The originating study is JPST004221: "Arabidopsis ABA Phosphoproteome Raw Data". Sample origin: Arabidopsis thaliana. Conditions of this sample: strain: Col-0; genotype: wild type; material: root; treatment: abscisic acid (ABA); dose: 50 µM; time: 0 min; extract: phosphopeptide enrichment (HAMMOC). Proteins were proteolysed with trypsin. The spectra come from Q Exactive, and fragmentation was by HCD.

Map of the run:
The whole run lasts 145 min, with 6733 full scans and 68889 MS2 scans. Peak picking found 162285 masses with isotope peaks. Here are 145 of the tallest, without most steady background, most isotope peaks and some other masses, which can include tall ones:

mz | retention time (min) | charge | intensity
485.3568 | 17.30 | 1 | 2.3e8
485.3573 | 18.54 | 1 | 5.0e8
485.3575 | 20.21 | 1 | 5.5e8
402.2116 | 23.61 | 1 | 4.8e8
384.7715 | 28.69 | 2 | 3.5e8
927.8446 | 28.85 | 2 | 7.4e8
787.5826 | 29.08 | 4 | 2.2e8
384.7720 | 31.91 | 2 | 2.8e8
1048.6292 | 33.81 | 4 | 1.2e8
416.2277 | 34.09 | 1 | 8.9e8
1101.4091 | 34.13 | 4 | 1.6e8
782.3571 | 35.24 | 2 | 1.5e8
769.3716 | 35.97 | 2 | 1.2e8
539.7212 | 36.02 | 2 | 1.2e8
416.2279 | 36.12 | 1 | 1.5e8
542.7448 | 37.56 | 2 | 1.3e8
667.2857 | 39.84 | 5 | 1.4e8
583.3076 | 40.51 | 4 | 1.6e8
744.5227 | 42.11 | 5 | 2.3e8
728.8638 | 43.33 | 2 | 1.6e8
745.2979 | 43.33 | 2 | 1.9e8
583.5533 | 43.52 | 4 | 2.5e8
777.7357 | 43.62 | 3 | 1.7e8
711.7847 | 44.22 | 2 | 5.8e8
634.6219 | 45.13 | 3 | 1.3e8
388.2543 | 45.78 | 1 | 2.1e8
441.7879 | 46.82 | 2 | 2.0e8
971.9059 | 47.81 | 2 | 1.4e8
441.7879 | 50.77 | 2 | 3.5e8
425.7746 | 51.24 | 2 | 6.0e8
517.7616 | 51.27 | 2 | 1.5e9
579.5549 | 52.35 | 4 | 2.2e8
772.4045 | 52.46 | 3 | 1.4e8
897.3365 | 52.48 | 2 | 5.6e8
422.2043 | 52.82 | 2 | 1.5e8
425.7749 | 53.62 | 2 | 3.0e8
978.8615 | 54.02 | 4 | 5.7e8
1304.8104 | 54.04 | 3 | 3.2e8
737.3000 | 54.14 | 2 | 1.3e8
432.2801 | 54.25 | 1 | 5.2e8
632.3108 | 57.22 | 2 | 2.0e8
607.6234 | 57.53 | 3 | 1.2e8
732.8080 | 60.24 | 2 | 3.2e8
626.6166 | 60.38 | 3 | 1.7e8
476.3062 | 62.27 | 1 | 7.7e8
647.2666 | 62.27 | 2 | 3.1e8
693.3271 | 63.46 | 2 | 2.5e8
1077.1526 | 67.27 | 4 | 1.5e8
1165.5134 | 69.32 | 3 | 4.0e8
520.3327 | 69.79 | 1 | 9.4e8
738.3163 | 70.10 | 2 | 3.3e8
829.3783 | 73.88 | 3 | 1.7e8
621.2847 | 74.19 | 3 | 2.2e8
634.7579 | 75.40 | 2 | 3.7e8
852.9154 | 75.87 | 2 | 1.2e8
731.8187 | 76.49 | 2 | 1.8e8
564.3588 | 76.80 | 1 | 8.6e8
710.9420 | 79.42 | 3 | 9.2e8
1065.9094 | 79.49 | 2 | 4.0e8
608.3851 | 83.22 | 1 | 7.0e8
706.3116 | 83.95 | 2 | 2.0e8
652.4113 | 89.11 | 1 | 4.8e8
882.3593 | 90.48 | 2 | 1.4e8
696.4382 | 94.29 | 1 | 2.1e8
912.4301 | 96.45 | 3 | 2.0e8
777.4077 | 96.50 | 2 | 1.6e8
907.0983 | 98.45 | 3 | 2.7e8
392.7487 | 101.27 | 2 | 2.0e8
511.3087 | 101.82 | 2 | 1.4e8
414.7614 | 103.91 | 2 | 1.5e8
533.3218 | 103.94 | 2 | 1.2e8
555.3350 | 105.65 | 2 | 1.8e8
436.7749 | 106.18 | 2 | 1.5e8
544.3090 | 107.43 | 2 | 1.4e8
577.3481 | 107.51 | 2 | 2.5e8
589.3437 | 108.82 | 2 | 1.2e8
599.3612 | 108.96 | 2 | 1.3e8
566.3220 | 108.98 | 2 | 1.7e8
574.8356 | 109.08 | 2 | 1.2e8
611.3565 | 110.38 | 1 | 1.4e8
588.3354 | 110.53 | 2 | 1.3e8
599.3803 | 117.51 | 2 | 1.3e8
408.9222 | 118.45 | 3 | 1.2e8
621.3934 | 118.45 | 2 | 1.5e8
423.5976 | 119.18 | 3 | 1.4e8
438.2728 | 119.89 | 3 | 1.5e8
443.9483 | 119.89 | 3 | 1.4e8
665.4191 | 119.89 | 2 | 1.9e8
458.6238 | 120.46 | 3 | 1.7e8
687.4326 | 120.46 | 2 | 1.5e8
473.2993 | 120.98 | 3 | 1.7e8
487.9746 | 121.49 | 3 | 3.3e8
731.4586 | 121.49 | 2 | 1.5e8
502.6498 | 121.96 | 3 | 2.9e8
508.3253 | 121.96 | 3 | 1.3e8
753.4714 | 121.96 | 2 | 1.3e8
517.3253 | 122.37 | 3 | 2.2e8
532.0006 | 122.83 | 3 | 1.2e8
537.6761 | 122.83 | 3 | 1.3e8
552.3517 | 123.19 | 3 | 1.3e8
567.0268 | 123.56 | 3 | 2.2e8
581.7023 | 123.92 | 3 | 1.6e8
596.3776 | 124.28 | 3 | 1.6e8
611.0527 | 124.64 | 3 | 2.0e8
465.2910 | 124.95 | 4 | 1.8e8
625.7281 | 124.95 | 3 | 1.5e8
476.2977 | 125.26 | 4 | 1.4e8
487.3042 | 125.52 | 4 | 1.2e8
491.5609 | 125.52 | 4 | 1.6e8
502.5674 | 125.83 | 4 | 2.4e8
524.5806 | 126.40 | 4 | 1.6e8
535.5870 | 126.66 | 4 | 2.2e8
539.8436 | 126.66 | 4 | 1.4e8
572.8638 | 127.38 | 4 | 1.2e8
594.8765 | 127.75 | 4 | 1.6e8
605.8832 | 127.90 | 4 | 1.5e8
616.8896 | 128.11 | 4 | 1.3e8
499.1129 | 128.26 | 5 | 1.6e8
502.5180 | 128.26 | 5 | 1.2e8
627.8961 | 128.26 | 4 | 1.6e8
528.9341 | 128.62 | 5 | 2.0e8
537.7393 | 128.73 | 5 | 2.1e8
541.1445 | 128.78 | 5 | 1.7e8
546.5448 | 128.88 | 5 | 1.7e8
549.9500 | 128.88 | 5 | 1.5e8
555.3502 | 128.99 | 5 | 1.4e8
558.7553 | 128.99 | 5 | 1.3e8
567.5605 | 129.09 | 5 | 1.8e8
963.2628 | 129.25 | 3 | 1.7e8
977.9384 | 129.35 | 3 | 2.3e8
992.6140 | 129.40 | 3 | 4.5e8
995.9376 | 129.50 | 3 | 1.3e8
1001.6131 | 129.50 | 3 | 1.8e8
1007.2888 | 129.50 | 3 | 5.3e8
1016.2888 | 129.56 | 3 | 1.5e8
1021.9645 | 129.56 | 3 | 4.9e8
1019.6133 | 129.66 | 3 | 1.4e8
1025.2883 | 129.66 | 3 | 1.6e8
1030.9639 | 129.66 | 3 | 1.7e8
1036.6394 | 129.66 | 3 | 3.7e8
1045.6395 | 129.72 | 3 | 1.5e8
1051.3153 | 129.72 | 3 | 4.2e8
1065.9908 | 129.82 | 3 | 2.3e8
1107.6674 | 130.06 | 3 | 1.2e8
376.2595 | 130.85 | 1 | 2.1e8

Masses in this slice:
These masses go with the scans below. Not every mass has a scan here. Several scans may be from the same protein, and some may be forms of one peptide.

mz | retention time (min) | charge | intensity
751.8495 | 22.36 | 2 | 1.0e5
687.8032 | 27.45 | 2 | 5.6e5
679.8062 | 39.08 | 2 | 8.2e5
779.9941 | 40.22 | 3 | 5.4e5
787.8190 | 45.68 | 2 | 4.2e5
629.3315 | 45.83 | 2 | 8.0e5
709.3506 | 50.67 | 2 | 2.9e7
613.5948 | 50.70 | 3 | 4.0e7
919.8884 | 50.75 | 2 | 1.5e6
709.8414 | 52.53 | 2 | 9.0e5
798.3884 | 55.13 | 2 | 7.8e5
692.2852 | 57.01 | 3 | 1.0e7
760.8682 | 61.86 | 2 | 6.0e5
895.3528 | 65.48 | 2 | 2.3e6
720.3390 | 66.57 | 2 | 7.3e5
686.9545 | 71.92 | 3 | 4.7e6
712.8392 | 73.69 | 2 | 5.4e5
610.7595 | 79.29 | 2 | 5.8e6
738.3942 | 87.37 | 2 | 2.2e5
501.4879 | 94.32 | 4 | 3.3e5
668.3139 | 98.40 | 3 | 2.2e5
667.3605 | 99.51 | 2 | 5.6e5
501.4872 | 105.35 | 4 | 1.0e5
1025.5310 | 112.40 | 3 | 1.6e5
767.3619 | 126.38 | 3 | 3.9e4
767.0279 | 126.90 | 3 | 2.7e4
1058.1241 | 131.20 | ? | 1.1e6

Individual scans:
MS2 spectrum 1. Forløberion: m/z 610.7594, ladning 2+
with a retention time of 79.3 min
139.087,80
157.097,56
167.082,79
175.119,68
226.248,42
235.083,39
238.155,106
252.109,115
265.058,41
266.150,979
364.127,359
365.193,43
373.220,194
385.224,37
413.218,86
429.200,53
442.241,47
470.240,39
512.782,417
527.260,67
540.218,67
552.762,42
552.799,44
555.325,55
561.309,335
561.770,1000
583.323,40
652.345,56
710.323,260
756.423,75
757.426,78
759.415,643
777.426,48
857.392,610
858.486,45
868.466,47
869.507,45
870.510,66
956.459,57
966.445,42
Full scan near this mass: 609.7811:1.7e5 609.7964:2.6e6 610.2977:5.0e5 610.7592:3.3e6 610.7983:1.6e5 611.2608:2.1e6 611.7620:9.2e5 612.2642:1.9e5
Peak assignments: 561.770 is prec-H3PO4++; 266.150 is b3-H3PO4; 759.415 is y7-H3PO4; 857.392 is y7; 364.127 is b3; 710.323 is y6; 373.220 is y3; 413.218 is b4-H3PO4; 167.082 is b2-H3PO4; 175.119 is y1; 527.260 is y9++; 540.218 is y4; 956.459 is y8; 555.325 is y5-H3PO4; 429.200 is y7++; 442.241 is y4-H3PO4; 858.486 is y8-H3PO4; 265.058 is b2; 583.323 is b6-H3PO4; 470.240 is b5-H3PO4
Peptide: S(ph)PVFGLS(ph)PTR [99%]
Source protein: Protein MEI2-like 5 (ML5, Q8VWF5)

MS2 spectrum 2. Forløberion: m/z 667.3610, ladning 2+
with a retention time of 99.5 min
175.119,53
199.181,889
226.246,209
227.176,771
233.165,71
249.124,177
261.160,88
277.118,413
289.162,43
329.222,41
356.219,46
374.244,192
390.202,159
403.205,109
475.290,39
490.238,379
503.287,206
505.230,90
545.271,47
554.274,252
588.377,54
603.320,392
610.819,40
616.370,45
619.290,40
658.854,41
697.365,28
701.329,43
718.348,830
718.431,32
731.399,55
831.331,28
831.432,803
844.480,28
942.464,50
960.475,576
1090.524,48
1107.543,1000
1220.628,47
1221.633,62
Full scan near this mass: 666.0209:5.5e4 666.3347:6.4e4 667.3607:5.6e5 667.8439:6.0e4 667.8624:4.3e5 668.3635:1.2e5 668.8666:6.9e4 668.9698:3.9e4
Peak assignments: 1107.543 is y9; 199.181 is a2; 718.348 is y6; 831.432 is y7; 227.176 is b2; 960.475 is y8; 277.118 is internal-FE; 603.320 is y5; 490.238 is y4; 554.274 is y9++; 503.287 is b4; 374.244 is b3; 249.124 is internal-FE-CO; 390.202 is internal-LFE; 403.205 is y3; 505.230 is internal-FELD; 261.160 is internal-LF; 233.165 is internal-LF-CO; 1221.633 is y10 isotope; 731.399 is b6; 588.377 is a5; 175.119 is y1; 942.464 is y8-H2O; 1090.524 is y9-NH3; 545.271 is y9-H2O++; 1220.628 is y10; 616.370 is b5; 289.162 is y2; 610.819 is y10++; 475.290 is a4; 844.480 is b7
Peptide: LLFELDLSNNR [99%]
Source protein: Leucine-rich repeat extensin-like protein 2 (LRX2, O48809) (or a close relative)

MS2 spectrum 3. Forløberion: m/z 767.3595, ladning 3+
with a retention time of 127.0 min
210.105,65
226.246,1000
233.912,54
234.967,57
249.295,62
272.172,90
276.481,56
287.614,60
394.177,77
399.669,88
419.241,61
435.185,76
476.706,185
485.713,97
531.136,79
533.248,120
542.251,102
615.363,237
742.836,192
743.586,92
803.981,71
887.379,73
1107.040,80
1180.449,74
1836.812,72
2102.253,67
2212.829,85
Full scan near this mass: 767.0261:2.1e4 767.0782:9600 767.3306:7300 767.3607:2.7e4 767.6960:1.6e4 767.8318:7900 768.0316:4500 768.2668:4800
Peak assignments: 615.363 is y5; 476.706 is b9-H2O++; 533.248 is b10-H2O++; 542.251 is b10++; 485.713 is b9++; 272.172 is y2; 399.669 is b7++; 394.177 is b3-H2O; 435.185 is b8++; 419.241 is y3
Peptide: HHHPSSDATLFSSS(ph)LPVFPR with an M+1 precursor [25%]; else HHHPSSDATLFSS(ph)SLPVFPR with an M+1 precursor [25%]; else HHHPSSDATLFS(ph)SSLPVFPR with an M+1 precursor [15%]; else HHHPSSDAT(ph)LFSSSLPVFPR with an M+1 precursor [15%]; else something unlisted [20%]
Source protein: Protein MEI2-like 5 (ML5, Q8VWF5)

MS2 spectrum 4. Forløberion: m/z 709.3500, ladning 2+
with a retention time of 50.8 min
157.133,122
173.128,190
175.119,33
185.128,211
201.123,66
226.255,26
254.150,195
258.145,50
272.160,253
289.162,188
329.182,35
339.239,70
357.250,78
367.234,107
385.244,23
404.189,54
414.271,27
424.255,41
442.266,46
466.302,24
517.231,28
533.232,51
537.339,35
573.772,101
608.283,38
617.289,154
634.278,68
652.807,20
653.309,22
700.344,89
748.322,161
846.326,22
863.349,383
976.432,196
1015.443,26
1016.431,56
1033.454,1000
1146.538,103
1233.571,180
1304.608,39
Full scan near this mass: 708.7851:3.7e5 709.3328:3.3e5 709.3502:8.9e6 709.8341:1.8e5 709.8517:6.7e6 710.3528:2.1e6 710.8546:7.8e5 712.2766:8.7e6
Peak assignments: 1033.454 is y9; 863.349 is y7; 272.160 is b3; 185.128 is b2; 976.432 is y8; 254.150 is b3-H2O; 173.128 is internal-SI-CO; 289.162 is y2; 1233.571 is y11; 748.322 is y6; 617.289 is y11++; 157.133 is a2; 367.234 is b4-H2O; 1146.538 is y10; 573.772 is y10++; 700.344 is prec-H2O++; 357.250 is a4; 634.278 is y5; 201.123 is internal-SI; 1016.431 is y9-NH3; 404.189 is y3; 533.232 is y4; 258.145 is internal-SIG; 442.266 is b5; 424.255 is b5-H2O; 1304.608 is y12; 608.283 is y11-H2O++; 537.339 is b6-H2O; 329.182 is internal-ASIG; 175.119 is y1; 517.231 is y9++; 414.271 is a5; 1015.443 is y9-H2O; 385.244 is b4; 846.326 is y7-NH3; 653.309 is y12++ isotope; 652.807 is y12++
Peptide: LASIGLDNTEDNR [99%]
Source protein: Fructose-bisphosphate aldolase 3, chloroplastic (FBA3, Q9ZU52)

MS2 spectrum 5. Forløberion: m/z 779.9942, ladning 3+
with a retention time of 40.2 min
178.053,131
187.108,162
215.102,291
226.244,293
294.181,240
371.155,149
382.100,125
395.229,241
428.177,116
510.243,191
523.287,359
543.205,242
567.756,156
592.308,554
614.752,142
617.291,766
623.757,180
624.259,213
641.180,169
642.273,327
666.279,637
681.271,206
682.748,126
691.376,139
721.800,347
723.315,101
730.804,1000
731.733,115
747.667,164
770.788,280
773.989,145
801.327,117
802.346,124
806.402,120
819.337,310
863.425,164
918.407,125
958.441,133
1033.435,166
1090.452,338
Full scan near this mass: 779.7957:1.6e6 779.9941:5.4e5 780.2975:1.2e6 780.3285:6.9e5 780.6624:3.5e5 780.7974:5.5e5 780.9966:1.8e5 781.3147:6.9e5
Peak assignments: 1090.452 is y19++; 1033.435 is y17++; 773.989 is prec-H2O+++; 958.441 is y8; 802.346 is y6
Peptide: GTGGEDENQNQSYGVSSS(ph)WKK [25%]; else GTGGEDENQNQSYGVSS(ph)SWKK [15%]; else GTGGEDENQNQSYGVS(ph)SSWKK [15%]; else something unlisted [45%]
Source protein: hypothetical protein (AT9943_LOCUS18084, A0A7G2FA41), if the peptide is right

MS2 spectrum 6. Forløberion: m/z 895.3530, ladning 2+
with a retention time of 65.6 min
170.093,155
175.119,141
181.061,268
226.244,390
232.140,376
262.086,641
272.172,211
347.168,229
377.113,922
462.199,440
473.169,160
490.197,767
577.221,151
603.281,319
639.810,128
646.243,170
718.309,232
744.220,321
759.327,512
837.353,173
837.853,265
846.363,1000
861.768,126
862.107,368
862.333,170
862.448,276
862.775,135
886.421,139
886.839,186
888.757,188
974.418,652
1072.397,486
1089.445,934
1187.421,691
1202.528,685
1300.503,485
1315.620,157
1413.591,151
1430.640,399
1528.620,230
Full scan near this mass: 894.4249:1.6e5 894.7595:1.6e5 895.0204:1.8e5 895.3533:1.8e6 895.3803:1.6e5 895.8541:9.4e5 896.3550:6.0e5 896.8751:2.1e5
Peak assignments: 846.363 is prec-H3PO4++; 1089.445 is y10-H3PO4; 377.113 is b3; 490.197 is b4; 1187.421 is y10; 1202.528 is y11-H3PO4; 974.418 is y9-H3PO4; 262.086 is b2; 759.327 is y7-H3PO4; 1072.397 is y9; 1300.503 is y11; 462.199 is y4; 1430.640 is y13-H3PO4; 232.140 is y2; 744.220 is y6; 603.281 is b5; 718.309 is b6; 1528.620 is y13; 347.168 is y3; 886.839 is prec-NH3++; 646.243 is y6-H3PO4; 473.169 is b4-NH3; 1315.620 is y12-H3PO4; 577.221 is y5; 1413.591 is y12; 175.119 is y1
Peptide: NM(ox)DLLDSQLS(ph)DDDGR [99%]
Source protein: Protein MEI2-like 5 (ML5, Q8VWF5)

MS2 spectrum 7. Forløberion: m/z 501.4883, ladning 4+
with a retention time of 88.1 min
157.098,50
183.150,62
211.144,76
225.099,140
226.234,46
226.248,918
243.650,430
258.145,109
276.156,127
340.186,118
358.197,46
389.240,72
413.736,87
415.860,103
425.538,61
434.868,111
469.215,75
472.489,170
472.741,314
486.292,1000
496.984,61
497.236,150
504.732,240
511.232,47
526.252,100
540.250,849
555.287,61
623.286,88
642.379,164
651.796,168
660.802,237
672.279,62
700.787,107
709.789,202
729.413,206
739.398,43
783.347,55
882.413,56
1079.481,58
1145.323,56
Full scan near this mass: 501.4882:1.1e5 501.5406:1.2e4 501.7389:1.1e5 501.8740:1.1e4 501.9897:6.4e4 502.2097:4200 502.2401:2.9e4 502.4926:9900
Peak assignments: 486.292 is y4; 540.250 is b10-H3PO4++; 243.650 is y4++; 504.732 is b9-H3PO4++; 660.802 is b13-H3PO4++; 729.413 is y7; 709.789 is b13++; 642.379 is y6; 497.236 is prec-NH3++++; 225.099 is b2; 276.156 is y2; 340.186 is internal-PLE; 258.145 is y2-H2O; 700.787 is b13-H2O++; 413.736 is y8++; 211.144 is internal-PL; 389.240 is y3; 183.150 is internal-PL-CO; 672.279 is b12-H2O++; 496.984 is prec-H2O++++; 1079.481 is b10-H3PO4; 882.413 is b7; 783.347 is b6; 157.098 is internal-VG
Peptide: SHHHFHVGS(ph)APSGVPLEK [98%]
Source protein: Protein MEI2-like 5 (ML5, Q8VWF5)

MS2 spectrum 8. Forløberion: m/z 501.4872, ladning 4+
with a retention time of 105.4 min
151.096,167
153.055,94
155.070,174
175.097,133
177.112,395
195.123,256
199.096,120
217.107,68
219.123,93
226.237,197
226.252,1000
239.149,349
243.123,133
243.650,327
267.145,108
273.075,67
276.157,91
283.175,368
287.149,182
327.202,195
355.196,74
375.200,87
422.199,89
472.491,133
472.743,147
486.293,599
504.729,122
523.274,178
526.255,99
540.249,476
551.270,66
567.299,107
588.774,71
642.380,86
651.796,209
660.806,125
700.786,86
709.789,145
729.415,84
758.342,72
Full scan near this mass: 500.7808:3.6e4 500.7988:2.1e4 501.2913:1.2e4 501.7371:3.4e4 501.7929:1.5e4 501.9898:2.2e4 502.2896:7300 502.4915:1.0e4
The same precursor as scan 7, but 17 min later. A modification may sit on another residue here, which would move the fragments between the two sites. Shared peaks include that scan's b13++, y2, y4, y4++, y6 and y7.
Peak assignments: 486.293 is y4; 540.249 is b10-H3PO4++; 243.650 is y4++; 195.123 is y3++; 709.789 is b13++; 660.806 is b13-H3PO4++; 504.729 is b9-H3PO4++; 276.157 is y2; 642.380 is y6; 700.786 is b13-H2O++; 729.415 is y7; 588.774 is b11-H3PO4++
Peptide: S(ph)HHHFHVGSAPSGVPLEK [60%]; else SHHHFHVGS(ph)APSGVPLEK [30%]
Source protein: Protein MEI2-like 5 (ML5, Q8VWF5)

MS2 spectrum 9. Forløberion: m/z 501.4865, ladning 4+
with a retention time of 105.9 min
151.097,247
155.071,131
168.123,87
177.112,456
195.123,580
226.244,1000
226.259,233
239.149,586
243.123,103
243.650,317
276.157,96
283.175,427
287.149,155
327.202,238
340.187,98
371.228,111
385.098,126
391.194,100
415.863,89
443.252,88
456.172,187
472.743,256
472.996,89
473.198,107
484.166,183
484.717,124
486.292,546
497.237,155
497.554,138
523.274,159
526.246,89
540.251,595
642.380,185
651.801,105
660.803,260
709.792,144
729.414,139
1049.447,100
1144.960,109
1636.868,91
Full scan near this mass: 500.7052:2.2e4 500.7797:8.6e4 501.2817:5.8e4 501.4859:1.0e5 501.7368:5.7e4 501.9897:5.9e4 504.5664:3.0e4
The same precursor as scan 7, but 18 min later. A modification may sit on another residue here, which would move the fragments between the two sites. Shared peaks include scan 7's b13++, y2, y4, y4++, y6 and y7.
Peak assignments: 540.251 is b10-H3PO4++; 195.123 is y3++; 486.292 is y4; 243.650 is y4++; 660.803 is b13-H3PO4++; 642.380 is y6; 709.792 is b13++; 729.414 is y7; 371.228 is y3-H2O; 340.187 is internal-PLE; 276.157 is y2
Peptide: S(ph)HHHFHVGSAPSGVPLEK [55%]; else SHHHFHVGS(ph)APSGVPLEK [30%]
Source protein: Protein MEI2-like 5 (ML5, Q8VWF5)

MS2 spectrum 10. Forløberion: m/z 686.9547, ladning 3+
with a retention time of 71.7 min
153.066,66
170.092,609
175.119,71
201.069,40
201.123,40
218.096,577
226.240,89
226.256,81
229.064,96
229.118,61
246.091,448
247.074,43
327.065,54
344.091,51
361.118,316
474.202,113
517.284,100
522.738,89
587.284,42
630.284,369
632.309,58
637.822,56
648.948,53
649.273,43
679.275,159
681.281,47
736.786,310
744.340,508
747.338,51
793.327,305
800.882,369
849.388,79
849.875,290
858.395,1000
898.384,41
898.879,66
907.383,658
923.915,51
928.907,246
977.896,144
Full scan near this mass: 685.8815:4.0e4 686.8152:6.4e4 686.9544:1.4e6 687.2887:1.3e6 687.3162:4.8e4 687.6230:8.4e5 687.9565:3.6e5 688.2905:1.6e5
Peak assignments: 858.395 is y15-H3PO4++; 907.383 is y15++; 218.096 is a2; 744.340 is y13-H3PO4++; 246.091 is b2; 630.284 is y11-H3PO4++; 800.882 is y14-H3PO4++; 361.118 is b3; 736.786 is y12++; 793.327 is y13++; 849.875 is y14++; 679.275 is y11++; 474.202 is b4; 517.284 is y4; 229.064 is b2-NH3; 522.738 is y9-H3PO4++; 175.119 is y1; 898.879 is y15-H2O++ isotope; 229.118 is internal-DL; 632.309 is y5; 747.338 is y6; 923.915 is y16-H3PO4++; 344.091 is b3-NH3; 681.281 is prec-NH3+++; 247.074 is internal-MD; 587.284 is b5; 898.384 is y15-H2O++; 201.123 is internal-DL-CO
Peptide: NMDLLDSQLS(ph)DDDGRER [90%]; else NMDLLDS(ph)QLSDDDGRER [10%]
Source protein: Protein MEI2-like 5 (ML5, Q8VWF5)

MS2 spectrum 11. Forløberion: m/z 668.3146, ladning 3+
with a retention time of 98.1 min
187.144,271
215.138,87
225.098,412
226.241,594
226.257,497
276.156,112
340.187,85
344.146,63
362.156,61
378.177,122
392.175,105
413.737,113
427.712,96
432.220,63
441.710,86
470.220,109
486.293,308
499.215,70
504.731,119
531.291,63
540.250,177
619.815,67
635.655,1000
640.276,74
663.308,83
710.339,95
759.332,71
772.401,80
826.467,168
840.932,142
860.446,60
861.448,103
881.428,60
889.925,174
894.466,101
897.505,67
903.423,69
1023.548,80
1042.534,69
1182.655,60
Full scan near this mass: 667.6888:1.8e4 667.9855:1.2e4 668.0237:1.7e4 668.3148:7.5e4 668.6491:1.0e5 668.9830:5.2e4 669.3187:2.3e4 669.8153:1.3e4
The same neutral mass as scan 7, in a different charge state, but 10 min later. Shared peaks include that scan's b2, y2, y4 and y8++.
Peak assignments: 635.655 is prec-H3PO4+++; 225.098 is b2; 486.293 is y4; 540.250 is b10-H3PO4++; 889.925 is y16++; 826.467 is y8; 840.932 is y16-H3PO4++; 504.731 is b9-H3PO4++; 413.737 is y8++; 276.156 is y2; 470.220 is b8++; 392.175 is b6++; 710.339 is b14-H3PO4++; 441.710 is b7++; 340.187 is internal-PLE; 772.401 is y15-H3PO4++; 1023.548 is y11-H3PO4; 759.332 is b14++; 499.215 is b4; 897.505 is y9; 344.146 is b3-H2O; 362.156 is b3
Peptide: SHHHFHVGS(ph)APSGVPLEK [99%]
Source protein: Protein MEI2-like 5 (ML5, Q8VWF5)

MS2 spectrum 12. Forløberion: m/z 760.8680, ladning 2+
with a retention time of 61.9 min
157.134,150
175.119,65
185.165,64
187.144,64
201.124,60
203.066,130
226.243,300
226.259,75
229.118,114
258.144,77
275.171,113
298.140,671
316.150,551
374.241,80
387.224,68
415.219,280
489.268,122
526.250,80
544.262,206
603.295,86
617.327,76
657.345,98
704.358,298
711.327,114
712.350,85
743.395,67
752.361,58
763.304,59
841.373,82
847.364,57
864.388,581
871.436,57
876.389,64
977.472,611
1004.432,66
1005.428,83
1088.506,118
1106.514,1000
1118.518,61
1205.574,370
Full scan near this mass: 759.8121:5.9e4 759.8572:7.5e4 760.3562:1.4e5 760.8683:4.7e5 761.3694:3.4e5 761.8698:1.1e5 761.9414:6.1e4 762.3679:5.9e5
Peak assignments: 1106.514 is y9; 298.140 is b3-H2O; 977.472 is y8; 864.388 is y7; 316.150 is b3; 1205.574 is y10; 704.358 is y6; 415.219 is b4; 544.262 is b5; 203.066 is b2; 489.268 is y4; 1088.506 is y9-H2O; 229.118 is internal-VE; 275.171 is y2; 657.345 is b6; 603.295 is y10++; 526.250 is b5-H2O; 374.241 is y3; 258.144 is y2-NH3; 617.327 is y5; 387.224 is a4; 201.124 is internal-SL; 752.361 is prec-NH3++; 847.364 is y7-NH3
Peptide: DSLVELC(cam)SQDVQK [99%]
Source protein: Protein REBELOTE (RBL, Q0WVH0)

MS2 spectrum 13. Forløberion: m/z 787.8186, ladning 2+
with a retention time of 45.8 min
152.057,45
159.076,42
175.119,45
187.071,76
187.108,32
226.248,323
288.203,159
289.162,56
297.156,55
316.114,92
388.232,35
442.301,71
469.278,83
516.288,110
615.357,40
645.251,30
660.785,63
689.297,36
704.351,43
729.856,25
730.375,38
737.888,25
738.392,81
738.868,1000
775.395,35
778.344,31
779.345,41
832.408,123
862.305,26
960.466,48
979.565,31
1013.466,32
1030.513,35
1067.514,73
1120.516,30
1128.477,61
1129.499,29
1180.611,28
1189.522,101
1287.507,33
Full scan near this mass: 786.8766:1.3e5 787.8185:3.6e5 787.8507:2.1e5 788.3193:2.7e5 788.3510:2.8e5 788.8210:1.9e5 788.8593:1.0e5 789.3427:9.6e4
Peak assignments: 832.408 is y8; 516.288 is y5; 1189.522 is y11-H3PO4; 660.785 is y12-H3PO4++; 289.162 is y2; 960.466 is y9; 175.119 is y1; 615.357 is y6; 689.297 is y13-H3PO4++; 388.232 is y3; 775.395 is y7; 1287.507 is y11; 645.251 is b6-H3PO4; 862.305 is b8-H3PO4
Peptide: VGMS(ph)C(cam)QGC(cam)VGAVNR [99%]
Source protein: Copper transport protein CCH (CCH, O82089)

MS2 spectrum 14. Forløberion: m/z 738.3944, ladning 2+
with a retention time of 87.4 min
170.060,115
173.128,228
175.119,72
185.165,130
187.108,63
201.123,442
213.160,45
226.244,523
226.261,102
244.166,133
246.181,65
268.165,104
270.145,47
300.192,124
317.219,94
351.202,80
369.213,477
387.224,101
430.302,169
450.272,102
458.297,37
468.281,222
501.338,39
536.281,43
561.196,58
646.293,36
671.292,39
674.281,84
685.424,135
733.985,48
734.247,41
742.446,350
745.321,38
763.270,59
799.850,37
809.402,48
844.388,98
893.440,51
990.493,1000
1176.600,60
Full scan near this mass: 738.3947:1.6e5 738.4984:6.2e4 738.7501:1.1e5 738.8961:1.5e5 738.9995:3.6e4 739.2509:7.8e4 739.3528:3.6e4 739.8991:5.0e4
Peak assignments: 990.493 is y10; 369.213 is b4-H2O; 201.123 is b2; 742.446 is y8; 173.128 is a2; 468.281 is b5-H2O; 430.302 is y4; 685.424 is y7; 300.192 is b3; 387.224 is b4; 317.219 is y3; 246.181 is y2; 187.108 is internal-VS; 1176.600 is y12; 561.196 is internal-PC(triox)GPSA; 893.440 is y9; 536.281 is y11-H2O++; 501.338 is y5
Peptide: TVVSVPC(triox)GPSALAVK [90%]
Source protein: Fructose-bisphosphate aldolase 3, chloroplastic (FBA3, Q9ZU52)

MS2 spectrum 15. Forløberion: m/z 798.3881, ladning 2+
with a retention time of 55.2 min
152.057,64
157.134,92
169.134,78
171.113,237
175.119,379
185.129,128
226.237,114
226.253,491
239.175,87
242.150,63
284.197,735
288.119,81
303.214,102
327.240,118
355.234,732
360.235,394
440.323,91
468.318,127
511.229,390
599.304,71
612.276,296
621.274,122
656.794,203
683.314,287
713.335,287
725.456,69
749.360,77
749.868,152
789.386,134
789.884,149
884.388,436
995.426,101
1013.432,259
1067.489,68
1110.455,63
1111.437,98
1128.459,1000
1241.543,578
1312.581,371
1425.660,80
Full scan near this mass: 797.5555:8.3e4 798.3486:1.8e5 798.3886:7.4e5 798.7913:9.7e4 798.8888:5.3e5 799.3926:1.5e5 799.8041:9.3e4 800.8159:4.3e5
Peak assignments: 1128.459 is y10; 284.197 is b3; 355.234 is b4; 1241.543 is y11; 884.388 is y8; 360.235 is y3; 511.229 is y4; 175.119 is y1; 1312.581 is y12; 612.276 is y5; 683.314 is y6; 713.335 is y13++; 1013.432 is y9; 171.113 is b2; 656.794 is y12++; 789.884 is prec-H2O++ isotope; 789.386 is prec-H2O++; 185.129 is internal-LA; 468.318 is b5; 621.274 is y11++; 327.240 is a4; 303.214 is y2; 995.426 is y9-H2O; 1111.437 is y10-NH3; 157.134 is internal-LA-CO; 440.323 is a5; 1425.660 is y13; 1110.455 is y10-H2O
Peptide: GILAIDESNATC(triox)GKR [90%]
Source protein: Fructose-bisphosphate aldolase 3, chloroplastic (FBA3, Q9ZU52)

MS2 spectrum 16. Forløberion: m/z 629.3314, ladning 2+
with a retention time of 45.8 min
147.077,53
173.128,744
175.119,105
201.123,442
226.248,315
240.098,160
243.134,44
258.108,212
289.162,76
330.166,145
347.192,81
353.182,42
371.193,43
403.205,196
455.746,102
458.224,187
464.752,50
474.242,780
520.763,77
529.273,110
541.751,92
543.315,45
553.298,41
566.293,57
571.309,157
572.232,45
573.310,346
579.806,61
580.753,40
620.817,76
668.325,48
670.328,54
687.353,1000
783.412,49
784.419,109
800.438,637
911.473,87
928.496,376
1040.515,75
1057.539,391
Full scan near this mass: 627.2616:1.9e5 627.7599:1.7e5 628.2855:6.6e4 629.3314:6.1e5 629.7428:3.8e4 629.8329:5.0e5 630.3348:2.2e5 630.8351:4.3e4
Peak assignments: 687.353 is y6; 474.242 is y4; 173.128 is a2; 800.438 is y7; 201.123 is b2; 1057.539 is y9; 928.496 is y8; 573.310 is y5; 258.108 is internal-EQ; 403.205 is y3; 458.224 is b4; 240.098 is internal-EQ-H2O; 571.309 is b5; 330.166 is b3; 529.273 is y9++; 784.419 is b7; 175.119 is y1; 911.473 is y8-NH3; 520.763 is y9-NH3++; 289.162 is y2; 620.817 is prec-NH3++; 1040.515 is y9-NH3; 670.328 is y6-NH3; 464.752 is y8++; 783.412 is y7-NH3; 668.325 is b6-NH3; 543.315 is a5; 243.134 is internal-LE; 371.193 is internal-LEQ; 353.182 is internal-LEQ-H2O; 553.298 is b5-H2O
Peptide: SLEQLNVANNR [99%]
Source protein: Leucine-rich repeat extensin-like protein 2 (LRX2, O48809)

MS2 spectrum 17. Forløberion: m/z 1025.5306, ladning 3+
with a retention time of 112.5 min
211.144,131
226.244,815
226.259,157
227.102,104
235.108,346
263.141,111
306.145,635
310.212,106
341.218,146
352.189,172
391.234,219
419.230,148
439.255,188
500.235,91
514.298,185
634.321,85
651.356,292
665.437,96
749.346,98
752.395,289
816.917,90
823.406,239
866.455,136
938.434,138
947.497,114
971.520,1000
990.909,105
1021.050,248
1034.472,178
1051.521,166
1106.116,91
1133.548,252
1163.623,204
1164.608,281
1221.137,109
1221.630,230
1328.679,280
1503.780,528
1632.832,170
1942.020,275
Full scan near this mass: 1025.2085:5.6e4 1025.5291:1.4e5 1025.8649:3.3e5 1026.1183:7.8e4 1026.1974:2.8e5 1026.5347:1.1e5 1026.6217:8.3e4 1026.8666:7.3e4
Peak assignments: 971.520 is y17++; 306.145 is b3; 1503.780 is y13; 235.108 is b2; 651.356 is y5; 752.395 is y13++; 1164.608 is y10; 1328.679 is y24++; 1942.020 is y17; 1133.548 is b11; 1021.050 is y18++; 823.406 is y7; 1221.630 is y22++ isotope; 391.234 is a4; 1163.623 is y21++; 439.255 is internal-PIVE; 514.298 is y4; 1034.472 is b10; 1632.832 is y14; 1051.521 is y9; 419.230 is b4; 938.434 is y8; 866.455 is y15++; 211.144 is internal-PI; 947.497 is y26+++; 1221.137 is y22++; 310.212 is internal-LVP; 227.102 is internal-EP; 749.346 is b7; 1106.116 is y20++; 816.917 is y14++; 634.321 is b6
Peptide: YAAISQDN(deam)GLVPIVEPEILLDGDHPIER [98%]
Source protein: Fructose-bisphosphate aldolase 3, chloroplastic (FBA3, Q9ZU52)

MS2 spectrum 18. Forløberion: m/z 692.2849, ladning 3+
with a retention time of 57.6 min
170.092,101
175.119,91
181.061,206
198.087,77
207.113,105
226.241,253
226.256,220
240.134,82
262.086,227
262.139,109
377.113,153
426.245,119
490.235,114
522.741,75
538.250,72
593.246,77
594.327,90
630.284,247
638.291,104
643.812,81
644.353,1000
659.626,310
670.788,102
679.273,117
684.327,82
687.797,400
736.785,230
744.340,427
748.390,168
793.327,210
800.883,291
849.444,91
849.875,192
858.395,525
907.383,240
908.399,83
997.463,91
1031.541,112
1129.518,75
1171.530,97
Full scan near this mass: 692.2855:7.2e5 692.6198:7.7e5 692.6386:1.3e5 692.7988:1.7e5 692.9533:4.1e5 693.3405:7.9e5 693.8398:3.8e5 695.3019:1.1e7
Compared with scan 10, the neutral mass is about 15.99 Da heavier. Recurring here: scan 10's y1, y11++, y12++, y13++, y14++ and y15++. Moved by the same mass: scan 10's b2 to 262.086, b3 to 377.113.
Peak assignments: 858.395 is y15-H3PO4++; 744.340 is y13-H3PO4++; 687.797 is y12-H3PO4++; 659.626 is prec-H3PO4+++; 800.883 is y14-H3PO4++; 630.284 is y11-H3PO4++; 907.383 is y15++; 736.785 is y12++; 262.086 is b2; 793.327 is y13++; 849.875 is y14++; 377.113 is b3; 679.273 is y11++; 175.119 is y1; 198.087 is b2-CH4SO; 522.741 is y9-H3PO4++
Peptide: NM(ox)DLLDSQLS(ph)DDDGRER [75%]; else NM(ox)DLLDS(ph)QLSDDDGRER [15%]
Source protein: Protein MEI2-like 5 (ML5, Q8VWF5)

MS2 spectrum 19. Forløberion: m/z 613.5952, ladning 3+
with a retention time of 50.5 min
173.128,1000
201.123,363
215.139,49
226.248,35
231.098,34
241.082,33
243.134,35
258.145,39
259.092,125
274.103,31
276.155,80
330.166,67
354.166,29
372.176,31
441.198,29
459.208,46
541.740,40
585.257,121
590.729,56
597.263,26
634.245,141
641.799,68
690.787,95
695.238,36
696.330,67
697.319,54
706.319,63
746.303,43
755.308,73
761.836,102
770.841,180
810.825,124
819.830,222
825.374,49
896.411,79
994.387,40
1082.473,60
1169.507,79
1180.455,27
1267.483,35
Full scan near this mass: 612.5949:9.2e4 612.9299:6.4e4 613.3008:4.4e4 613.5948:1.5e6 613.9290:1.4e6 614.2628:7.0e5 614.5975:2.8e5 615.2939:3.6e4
Peak assignments: 173.128 is a2; 201.123 is b2; 819.830 is y14++; 770.841 is y14-H3PO4++; 634.245 is y11++; 259.092 is internal-EE; 810.825 is y14-H2O++; 585.257 is y11-H3PO4++; 690.787 is y12++; 276.155 is y2; 896.411 is y8-H3PO4; 1169.507 is y11-H3PO4; 755.308 is y13++; 641.799 is y12-H3PO4++; 696.330 is y6-H3PO4; 330.166 is b3; 706.319 is y13-H3PO4++; 1082.473 is y10-H3PO4; 590.729 is y10++; 825.374 is y7-H3PO4; 215.139 is internal-LE-CO; 459.208 is b4; 746.303 is y13-H2O++; 541.740 is y10-H3PO4++; 994.387 is y8; 258.145 is y2-H2O; 695.238 is y5; 1267.483 is y11; 243.134 is internal-LE; 231.098 is internal-EE-CO; 241.082 is internal-EE-H2O; 274.103 is internal-SGE; 372.176 is internal-LEE; 441.198 is b4-H2O; 354.166 is internal-LEE-H2O; 1180.455 is y10; 597.263 is y5-H3PO4
Peptide: SLEELSGEAEVS(ph)HDEK [99%]
Source protein: Inorganic phosphate transporter 1-1 (PHT1-1, Q8VYM2) (or a close relative)

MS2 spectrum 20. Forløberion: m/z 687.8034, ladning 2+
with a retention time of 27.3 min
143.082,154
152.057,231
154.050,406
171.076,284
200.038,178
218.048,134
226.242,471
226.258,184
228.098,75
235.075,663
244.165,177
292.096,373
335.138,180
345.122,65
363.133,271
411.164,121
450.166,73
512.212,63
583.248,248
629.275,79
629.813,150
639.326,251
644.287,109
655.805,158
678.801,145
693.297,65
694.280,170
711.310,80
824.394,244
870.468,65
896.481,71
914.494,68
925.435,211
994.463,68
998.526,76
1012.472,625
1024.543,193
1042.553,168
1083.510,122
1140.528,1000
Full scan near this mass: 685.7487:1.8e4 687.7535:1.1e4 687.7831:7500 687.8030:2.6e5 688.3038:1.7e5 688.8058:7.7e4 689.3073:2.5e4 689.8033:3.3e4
Peak assignments: 1140.528 is y11; 235.075 is b2; 1012.472 is y9; 292.096 is b3; 171.076 is b2-CH4SO; 363.133 is b4; 583.248 is y5; 824.394 is y7; 925.435 is y8; 335.138 is a4; 244.165 is y2; 694.280 is y6-NH3; 1042.553 is y11-H3PO4; 655.805 is prec-CH4SO++; 678.801 is prec-H2O++; 1083.510 is y10; 411.164 is y3; 644.287 is y12++; 711.310 is y6; 228.098 is b3-CH4SO; 450.166 is b5; 914.494 is y9-H3PO4; 994.463 is y9-H2O; 345.122 is b4-H2O; 693.297 is y6-H2O; 512.212 is y4
Peptide: SM(ox)GASTLQATS(ph)PK [98%]
Source protein: Protein BPS1, chloroplastic (BPS1, Q9LMM6)

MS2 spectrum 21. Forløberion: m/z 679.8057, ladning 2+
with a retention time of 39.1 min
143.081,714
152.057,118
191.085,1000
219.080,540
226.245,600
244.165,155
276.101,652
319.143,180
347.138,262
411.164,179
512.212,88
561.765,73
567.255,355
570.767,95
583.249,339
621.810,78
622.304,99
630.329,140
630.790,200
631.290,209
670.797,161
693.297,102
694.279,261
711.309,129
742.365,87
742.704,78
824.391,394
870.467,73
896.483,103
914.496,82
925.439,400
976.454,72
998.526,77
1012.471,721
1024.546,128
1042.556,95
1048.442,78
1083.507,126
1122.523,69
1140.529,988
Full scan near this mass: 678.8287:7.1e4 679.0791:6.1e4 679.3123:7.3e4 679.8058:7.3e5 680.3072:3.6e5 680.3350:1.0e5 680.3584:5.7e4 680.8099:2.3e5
Against scan 20, the neutral mass is about 16.00 Da lighter. The peaks in common include that scan's y4, y5, y6, y7, y8, y9, y10 and y11. Shifted by that mass: that scan's b2 to 219.080, b3 to 276.101, b4 to 347.138.
Peak assignments: 191.085 is a2; 1140.529 is y11; 1012.471 is y9; 276.101 is b3; 219.080 is b2; 925.439 is y8; 824.391 is y7; 583.249 is y5; 347.138 is b4; 694.279 is y6-NH3; 319.143 is a4; 411.164 is y3; 670.797 is prec-H2O++; 244.165 is y2; 711.309 is y6; 1083.507 is y10; 693.297 is y6-H2O; 1042.556 is y11-H3PO4; 570.767 is y11++; 512.212 is y4; 914.496 is y9-H3PO4; 561.765 is y11-H2O++; 1122.523 is y11-H2O
Peptide: SMGASTLQATS(ph)PK [98%]
Source protein: Protein BPS1, chloroplastic (BPS1, Q9LMM6)

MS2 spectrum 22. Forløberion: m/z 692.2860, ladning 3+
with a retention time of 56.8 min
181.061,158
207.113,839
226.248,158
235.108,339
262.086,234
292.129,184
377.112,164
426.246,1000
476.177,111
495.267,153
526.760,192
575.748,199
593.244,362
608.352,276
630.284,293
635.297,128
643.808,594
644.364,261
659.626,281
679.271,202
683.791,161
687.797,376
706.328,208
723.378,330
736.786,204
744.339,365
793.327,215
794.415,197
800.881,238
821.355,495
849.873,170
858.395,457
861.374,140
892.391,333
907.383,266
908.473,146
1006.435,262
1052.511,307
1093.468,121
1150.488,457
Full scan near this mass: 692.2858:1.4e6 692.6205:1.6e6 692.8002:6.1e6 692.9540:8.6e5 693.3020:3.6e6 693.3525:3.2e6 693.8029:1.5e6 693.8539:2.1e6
Peak assignments: 858.395 is y15-H3PO4++; 687.797 is y12-H3PO4++; 744.339 is y13-H3PO4++; 630.284 is y11-H3PO4++; 659.626 is prec-H3PO4+++; 907.383 is y15++; 800.881 is y14-H3PO4++; 262.086 is b2; 793.327 is y13++; 736.786 is y12++; 679.271 is y11++; 849.873 is y14++; 377.112 is b3
Peptide: NM(ox)DLLDS(ph)QLSDDDGRER [45%]; else NM(ox)DLLDSQLS(ph)DDDGRER [45%]
Source protein: Protein MEI2-like 5 (ML5, Q8VWF5)

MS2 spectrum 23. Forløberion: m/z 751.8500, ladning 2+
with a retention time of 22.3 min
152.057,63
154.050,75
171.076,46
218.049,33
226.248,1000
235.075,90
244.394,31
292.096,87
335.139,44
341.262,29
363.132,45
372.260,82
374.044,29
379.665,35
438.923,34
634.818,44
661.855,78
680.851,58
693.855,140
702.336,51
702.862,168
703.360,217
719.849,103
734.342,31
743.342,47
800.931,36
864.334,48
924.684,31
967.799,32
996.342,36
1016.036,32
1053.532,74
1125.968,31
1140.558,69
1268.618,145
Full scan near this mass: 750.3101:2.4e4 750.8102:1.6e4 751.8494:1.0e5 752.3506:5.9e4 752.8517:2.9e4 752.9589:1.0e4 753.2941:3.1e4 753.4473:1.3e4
Relative to scan 20, the neutral mass is about 128.09 Da heavier. Recurring here: that scan's b2, b3 and b4. Moved by the same mass: that scan's y2 to 372.260 (y3 here), y8 to 1053.532 (y9 here), y9 to 1140.558 (y10 here), y11 to 1268.618 (y12 here).
Peak assignments: 703.360 is prec-H3PO4++ isotope; 702.862 is prec-H3PO4++; 1268.618 is y12; 719.849 is prec-CH4SO++; 235.075 is b2; 292.096 is b3; 372.260 is y3; 1053.532 is y9; 1140.558 is y10; 743.342 is prec-NH3++; 171.076 is b2-CH4SO; 363.132 is b4; 335.139 is a4; 634.818 is y12++
Peptide: SM(ox)GASTLQATS(ph)PKK [75%]; else SM(ox)GASTLQAT(ph)SPKK [10%]; else something unlisted [15%]
Source protein: Protein BPS1, chloroplastic (BPS1, Q9LMM6)

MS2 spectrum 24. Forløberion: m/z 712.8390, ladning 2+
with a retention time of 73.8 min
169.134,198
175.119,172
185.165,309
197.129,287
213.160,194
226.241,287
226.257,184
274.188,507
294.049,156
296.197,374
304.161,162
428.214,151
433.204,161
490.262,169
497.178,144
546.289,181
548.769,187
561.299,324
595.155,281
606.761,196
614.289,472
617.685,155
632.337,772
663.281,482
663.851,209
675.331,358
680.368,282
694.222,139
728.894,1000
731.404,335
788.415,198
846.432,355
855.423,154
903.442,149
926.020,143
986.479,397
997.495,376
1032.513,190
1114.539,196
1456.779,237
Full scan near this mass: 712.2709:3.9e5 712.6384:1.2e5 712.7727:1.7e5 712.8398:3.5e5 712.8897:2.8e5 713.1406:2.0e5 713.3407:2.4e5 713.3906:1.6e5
Peak assignments: 986.479 is y8-H3PO4; 675.331 is y5; 185.165 is a2; 663.851 is prec-H3PO4++; 788.415 is y6; 1114.539 is y9-H3PO4; 606.761 is y9++; 213.160 is b2; 546.289 is y4; 175.119 is y1; 304.161 is y2; 433.204 is y3; 903.442 is y7
Peptide: VLQT(ph)DIELEER [50%]; else VLQT(ph)DLELEER [50%]
Source protein: Inorganic phosphate transporter 1-1 (PHT1-1, Q8VYM2) (or a close relative)

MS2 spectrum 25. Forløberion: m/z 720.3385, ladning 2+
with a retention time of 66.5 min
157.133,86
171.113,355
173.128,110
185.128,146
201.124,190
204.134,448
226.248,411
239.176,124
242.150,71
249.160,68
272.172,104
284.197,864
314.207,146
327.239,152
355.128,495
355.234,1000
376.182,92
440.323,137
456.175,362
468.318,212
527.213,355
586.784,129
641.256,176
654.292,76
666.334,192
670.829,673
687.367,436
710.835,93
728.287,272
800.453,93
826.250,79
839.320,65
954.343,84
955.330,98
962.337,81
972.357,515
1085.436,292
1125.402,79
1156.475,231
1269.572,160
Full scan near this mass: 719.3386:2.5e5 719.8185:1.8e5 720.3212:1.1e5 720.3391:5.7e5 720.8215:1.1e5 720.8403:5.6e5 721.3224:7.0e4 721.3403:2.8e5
Against scan 15, this peptide measures about 156.10 Da lighter. Shared peaks include that scan's b2, b3, b4 and b5. Moved by the same mass: scan 15's y3 to 204.134 (y2 here), y4 to 355.128 (y3 here), y5 to 456.175 (y4 here), y6 to 527.213 (y5 here), y8 to 728.287 (y7 here).
Peak assignments: 355.234 is b4; 284.197 is b3; 972.357 is y9; 355.128 is y3; 204.134 is y2; 456.175 is y4; 527.213 is y5; 171.113 is b2; 1085.436 is y10; 728.287 is y7; 1156.475 is y11; 468.318 is b5; 641.256 is y6; 1269.572 is y12; 327.239 is a4; 185.128 is internal-LA; 440.323 is a5; 955.330 is y9-NH3; 157.133 is internal-LA-CO; 954.343 is y9-H2O; 839.320 is y8-H2O
Peptide: GILAIDESNATC(triox)GK [90%]
Source protein: Fructose-bisphosphate aldolase 3, chloroplastic (FBA3, Q9ZU52)

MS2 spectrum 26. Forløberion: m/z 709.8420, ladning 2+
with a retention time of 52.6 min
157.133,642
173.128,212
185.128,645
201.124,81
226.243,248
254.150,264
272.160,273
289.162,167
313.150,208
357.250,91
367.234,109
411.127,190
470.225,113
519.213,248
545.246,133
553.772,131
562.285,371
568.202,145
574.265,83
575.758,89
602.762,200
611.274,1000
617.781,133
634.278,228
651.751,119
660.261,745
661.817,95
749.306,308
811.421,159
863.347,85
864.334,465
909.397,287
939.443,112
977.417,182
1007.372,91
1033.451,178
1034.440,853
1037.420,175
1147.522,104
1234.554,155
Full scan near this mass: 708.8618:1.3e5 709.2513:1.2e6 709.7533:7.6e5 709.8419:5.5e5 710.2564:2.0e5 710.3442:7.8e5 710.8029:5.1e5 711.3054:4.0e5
Relative to scan 4, the neutral mass is about 0.98 Da heavier. Shared peaks include scan 4's b2, b3, y2 and y5. Moved by the same mass: scan 4's y6 to 749.306, y7 to 864.334, y8 to 977.417, y9 to 1034.440, y10 to 1147.522.
Peak assignments: 1034.440 is y9; 185.128 is b2; 157.133 is a2; 864.334 is y7; 749.306 is y6; 272.160 is b3; 254.150 is b3-H2O; 634.278 is y5; 173.128 is internal-SI-CO; 977.417 is y8; 289.162 is y2; 1234.554 is y11; 617.781 is y11++; 367.234 is b4-H2O; 1147.522 is y10; 574.265 is y10++; 201.124 is internal-SI
Peptide: LASIGLDN(deam)TEDNR [99%]
Source protein: Fructose-bisphosphate aldolase 3, chloroplastic (FBA3, Q9ZU52)

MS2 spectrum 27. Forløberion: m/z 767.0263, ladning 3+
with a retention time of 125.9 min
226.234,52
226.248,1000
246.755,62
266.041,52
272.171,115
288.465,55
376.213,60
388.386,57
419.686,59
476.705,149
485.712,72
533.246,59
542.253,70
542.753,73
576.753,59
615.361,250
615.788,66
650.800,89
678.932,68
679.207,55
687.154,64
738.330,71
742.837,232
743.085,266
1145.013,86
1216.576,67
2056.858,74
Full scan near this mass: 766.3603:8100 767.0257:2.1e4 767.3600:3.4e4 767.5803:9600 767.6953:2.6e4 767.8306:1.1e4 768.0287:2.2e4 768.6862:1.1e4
Peak assignments: 615.361 is y5; 476.705 is b9-H2O++; 272.171 is y2; 542.753 is b10++ isotope; 485.712 is b9++; 542.253 is b10++; 1216.576 is y10; 615.788 is b11++; 533.246 is b10-H2O++
Peptide: HHHPSSDATLFSSS(ph)LPVFPR [40%]; else HHHPSSDATLFSS(ph)SLPVFPR [30%]; else HHHPSSDATLFS(ph)SSLPVFPR [15%]
Source protein: Protein MEI2-like 5 (ML5, Q8VWF5)

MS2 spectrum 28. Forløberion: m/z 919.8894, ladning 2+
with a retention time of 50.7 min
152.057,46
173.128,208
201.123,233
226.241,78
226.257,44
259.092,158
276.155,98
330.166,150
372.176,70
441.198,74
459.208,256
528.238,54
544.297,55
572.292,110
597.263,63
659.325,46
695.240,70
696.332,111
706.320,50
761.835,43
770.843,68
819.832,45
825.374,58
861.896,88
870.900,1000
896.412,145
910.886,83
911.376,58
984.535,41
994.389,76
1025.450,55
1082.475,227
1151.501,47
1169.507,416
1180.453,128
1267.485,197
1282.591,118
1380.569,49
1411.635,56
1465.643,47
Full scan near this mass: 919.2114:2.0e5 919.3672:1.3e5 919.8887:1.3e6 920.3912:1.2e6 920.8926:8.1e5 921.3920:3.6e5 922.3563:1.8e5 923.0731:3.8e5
Same neutral mass as scan 19, at another charge and at about the same time. Shared peaks include that scan's b3, b4, y2, y5, y8, y10, y11 and y14++.
Peak assignments: 870.900 is prec-H3PO4++; 1169.507 is y11-H3PO4; 459.208 is b4; 201.123 is b2; 1082.475 is y10-H3PO4; 173.128 is a2; 1267.485 is y11; 259.092 is internal-EE; 330.166 is b3; 896.412 is y8-H3PO4; 1180.453 is y10; 1282.591 is y12-H3PO4; 696.332 is y6-H3PO4; 572.292 is b5; 276.155 is y2; 910.886 is prec-H2O++; 994.389 is y8; 441.198 is b4-H2O; 372.176 is internal-LEE; 695.240 is y5; 770.843 is y14-H3PO4++; 597.263 is y5-H3PO4; 911.376 is prec-NH3++; 825.374 is y7-H3PO4; 1411.635 is y13-H3PO4; 1025.450 is y9-H3PO4; 544.297 is a5; 528.238 is y4; 706.320 is y13-H3PO4++; 1380.569 is y12; 1465.643 is b14-H3PO4; 659.325 is b6; 819.832 is y14++
Peptide: SLEELSGEAEVS(ph)HDEK [99%]
Source protein: Inorganic phosphate transporter 1-1 (PHT1-1, Q8VYM2) (or a close relative)

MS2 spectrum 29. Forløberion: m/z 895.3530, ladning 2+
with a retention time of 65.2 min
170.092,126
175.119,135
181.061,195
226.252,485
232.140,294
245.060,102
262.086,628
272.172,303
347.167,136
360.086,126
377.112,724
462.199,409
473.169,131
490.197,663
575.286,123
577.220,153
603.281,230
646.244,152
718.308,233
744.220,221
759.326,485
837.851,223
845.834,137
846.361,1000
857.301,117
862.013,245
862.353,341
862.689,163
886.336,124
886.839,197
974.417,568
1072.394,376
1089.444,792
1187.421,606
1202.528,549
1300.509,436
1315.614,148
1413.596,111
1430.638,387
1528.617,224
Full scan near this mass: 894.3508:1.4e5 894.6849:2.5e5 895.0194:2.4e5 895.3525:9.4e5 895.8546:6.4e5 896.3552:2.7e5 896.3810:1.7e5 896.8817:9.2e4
The same precursor as scan 6 and at about the same time. Recurring here: that scan's y4, y5, y6, y9, y10, y11, y12 and y13.
Peak assignments: 846.361 is prec-H3PO4++; 1089.444 is y10-H3PO4; 377.112 is b3; 490.197 is b4; 262.086 is b2; 1187.421 is y10; 974.417 is y9-H3PO4; 1202.528 is y11-H3PO4; 759.326 is y7-H3PO4; 1300.509 is y11; 462.199 is y4; 1430.638 is y13-H3PO4; 1072.394 is y9; 232.140 is y2; 718.308 is b6; 603.281 is b5; 1528.617 is y13; 744.220 is y6; 886.839 is prec-NH3++; 577.220 is y5; 646.244 is y6-H3PO4; 1315.614 is y12-H3PO4; 347.167 is y3; 175.119 is y1; 473.169 is b4-NH3; 360.086 is b3-NH3; 575.286 is a5; 857.301 is y7; 1413.596 is y12; 245.060 is b2-NH3
Peptide: NM(ox)DLLDSQLS(ph)DDDGR [99%]
Source protein: Protein MEI2-like 5 (ML5, Q8VWF5)

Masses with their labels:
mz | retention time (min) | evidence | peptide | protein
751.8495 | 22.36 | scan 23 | SM(ox)GASTLQATS(ph)PKK (site uncertain) | BPS1
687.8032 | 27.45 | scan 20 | SM(ox)GASTLQATS(ph)PK | BPS1
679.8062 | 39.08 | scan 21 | SMGASTLQATS(ph)PK | BPS1
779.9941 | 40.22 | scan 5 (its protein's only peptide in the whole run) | GTGGEDENQNQSYGVSSS(ph)WKK (only a guess) | hypothetical protein (A0A7G2FA41), if the peptide is right (rests on one peptide)
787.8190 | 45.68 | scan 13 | VGMS(ph)C(cam)QGC(cam)VGAVNR | CCH
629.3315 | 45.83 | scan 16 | SLEQLNVANNR | LRX2
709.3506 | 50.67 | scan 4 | LASIGLDNTEDNR | FBA3
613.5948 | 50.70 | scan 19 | SLEELSGEAEVS(ph)HDEK | PHT1-1 (or a close relative)
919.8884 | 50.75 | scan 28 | SLEELSGEAEVS(ph)HDEK | PHT1-1 (or a close relative)
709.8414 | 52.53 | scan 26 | LASIGLDN(deam)TEDNR | FBA3
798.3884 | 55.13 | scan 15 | GILAIDESNATC(triox)GKR | FBA3
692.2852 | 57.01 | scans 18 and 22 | NM(ox)DLLDSQLS(ph)DDDGRER (site uncertain) | ML5
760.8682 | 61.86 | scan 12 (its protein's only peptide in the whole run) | DSLVELC(cam)SQDVQK | RBL (rests on one peptide)
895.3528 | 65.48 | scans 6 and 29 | NM(ox)DLLDSQLS(ph)DDDGR | ML5
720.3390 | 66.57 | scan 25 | GILAIDESNATC(triox)GK | FBA3
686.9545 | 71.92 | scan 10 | NMDLLDSQLS(ph)DDDGRER (site uncertain) | ML5
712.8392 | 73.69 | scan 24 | VLQT(ph)DIELEER (I or L uncertain) | PHT1-1 (or a close relative)
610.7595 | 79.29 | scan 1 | S(ph)PVFGLS(ph)PTR | ML5
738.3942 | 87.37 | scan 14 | TVVSVPC(triox)GPSALAVK | FBA3
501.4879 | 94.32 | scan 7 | SHHHFHVGS(ph)APSGVPLEK | ML5
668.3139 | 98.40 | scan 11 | SHHHFHVGS(ph)APSGVPLEK | ML5
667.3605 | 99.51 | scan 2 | LLFELDLSNNR | LRX2 (or a close relative)
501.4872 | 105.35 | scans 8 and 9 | S(ph)HHHFHVGSAPSGVPLEK (site uncertain) | ML5
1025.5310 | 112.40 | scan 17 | YAAISQDN(deam)GLVPIVEPEILLDGDHPIER | FBA3
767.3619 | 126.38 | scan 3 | HHHPSSDATLFSSS(ph)LPVFPR with an M+1 precursor (site uncertain) | ML5
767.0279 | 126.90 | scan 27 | HHHPSSDATLFSSS(ph)LPVFPR (site uncertain) | ML5
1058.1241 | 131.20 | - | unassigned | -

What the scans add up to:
- Scans 1, 3, 6, 7, 8, 9, 10, 11, 18, 22, 27 and 29: 5 peptides of Protein MEI2-like 5 (ML5, Q8VWF5). These scans cover residues 21-40, 384-393, 514-531 and 783-799 of its 800 residues.
- Scans 2 and 16: 2 peptides of Leucine-rich repeat extensin-like protein 2 (LRX2, O48809). These scans cover residues 150-160 and 293-303 of its 786 residues. 1 of the peptides could also come from a close relative.
- Scans 4, 14, 15, 17, 25 and 26: 5 peptides of Fructose-bisphosphate aldolase 3, chloroplastic (FBA3, Q9ZU52). These scans cover residues 61-88, 181-195 and 204-231 of its 391 residues.
- Scans 19, 24 and 28: 2 peptides of Inorganic phosphate transporter 1-1 (PHT1-1, Q8VYM2). These scans cover residues 260-270 and 509-524 of its 524 residues. Each could also come from a close relative.
- Scans 20, 21 and 23: 2 peptides of Protein BPS1, chloroplastic (BPS1, Q9LMM6). These scans cover residues 327-340 of its 349 residues.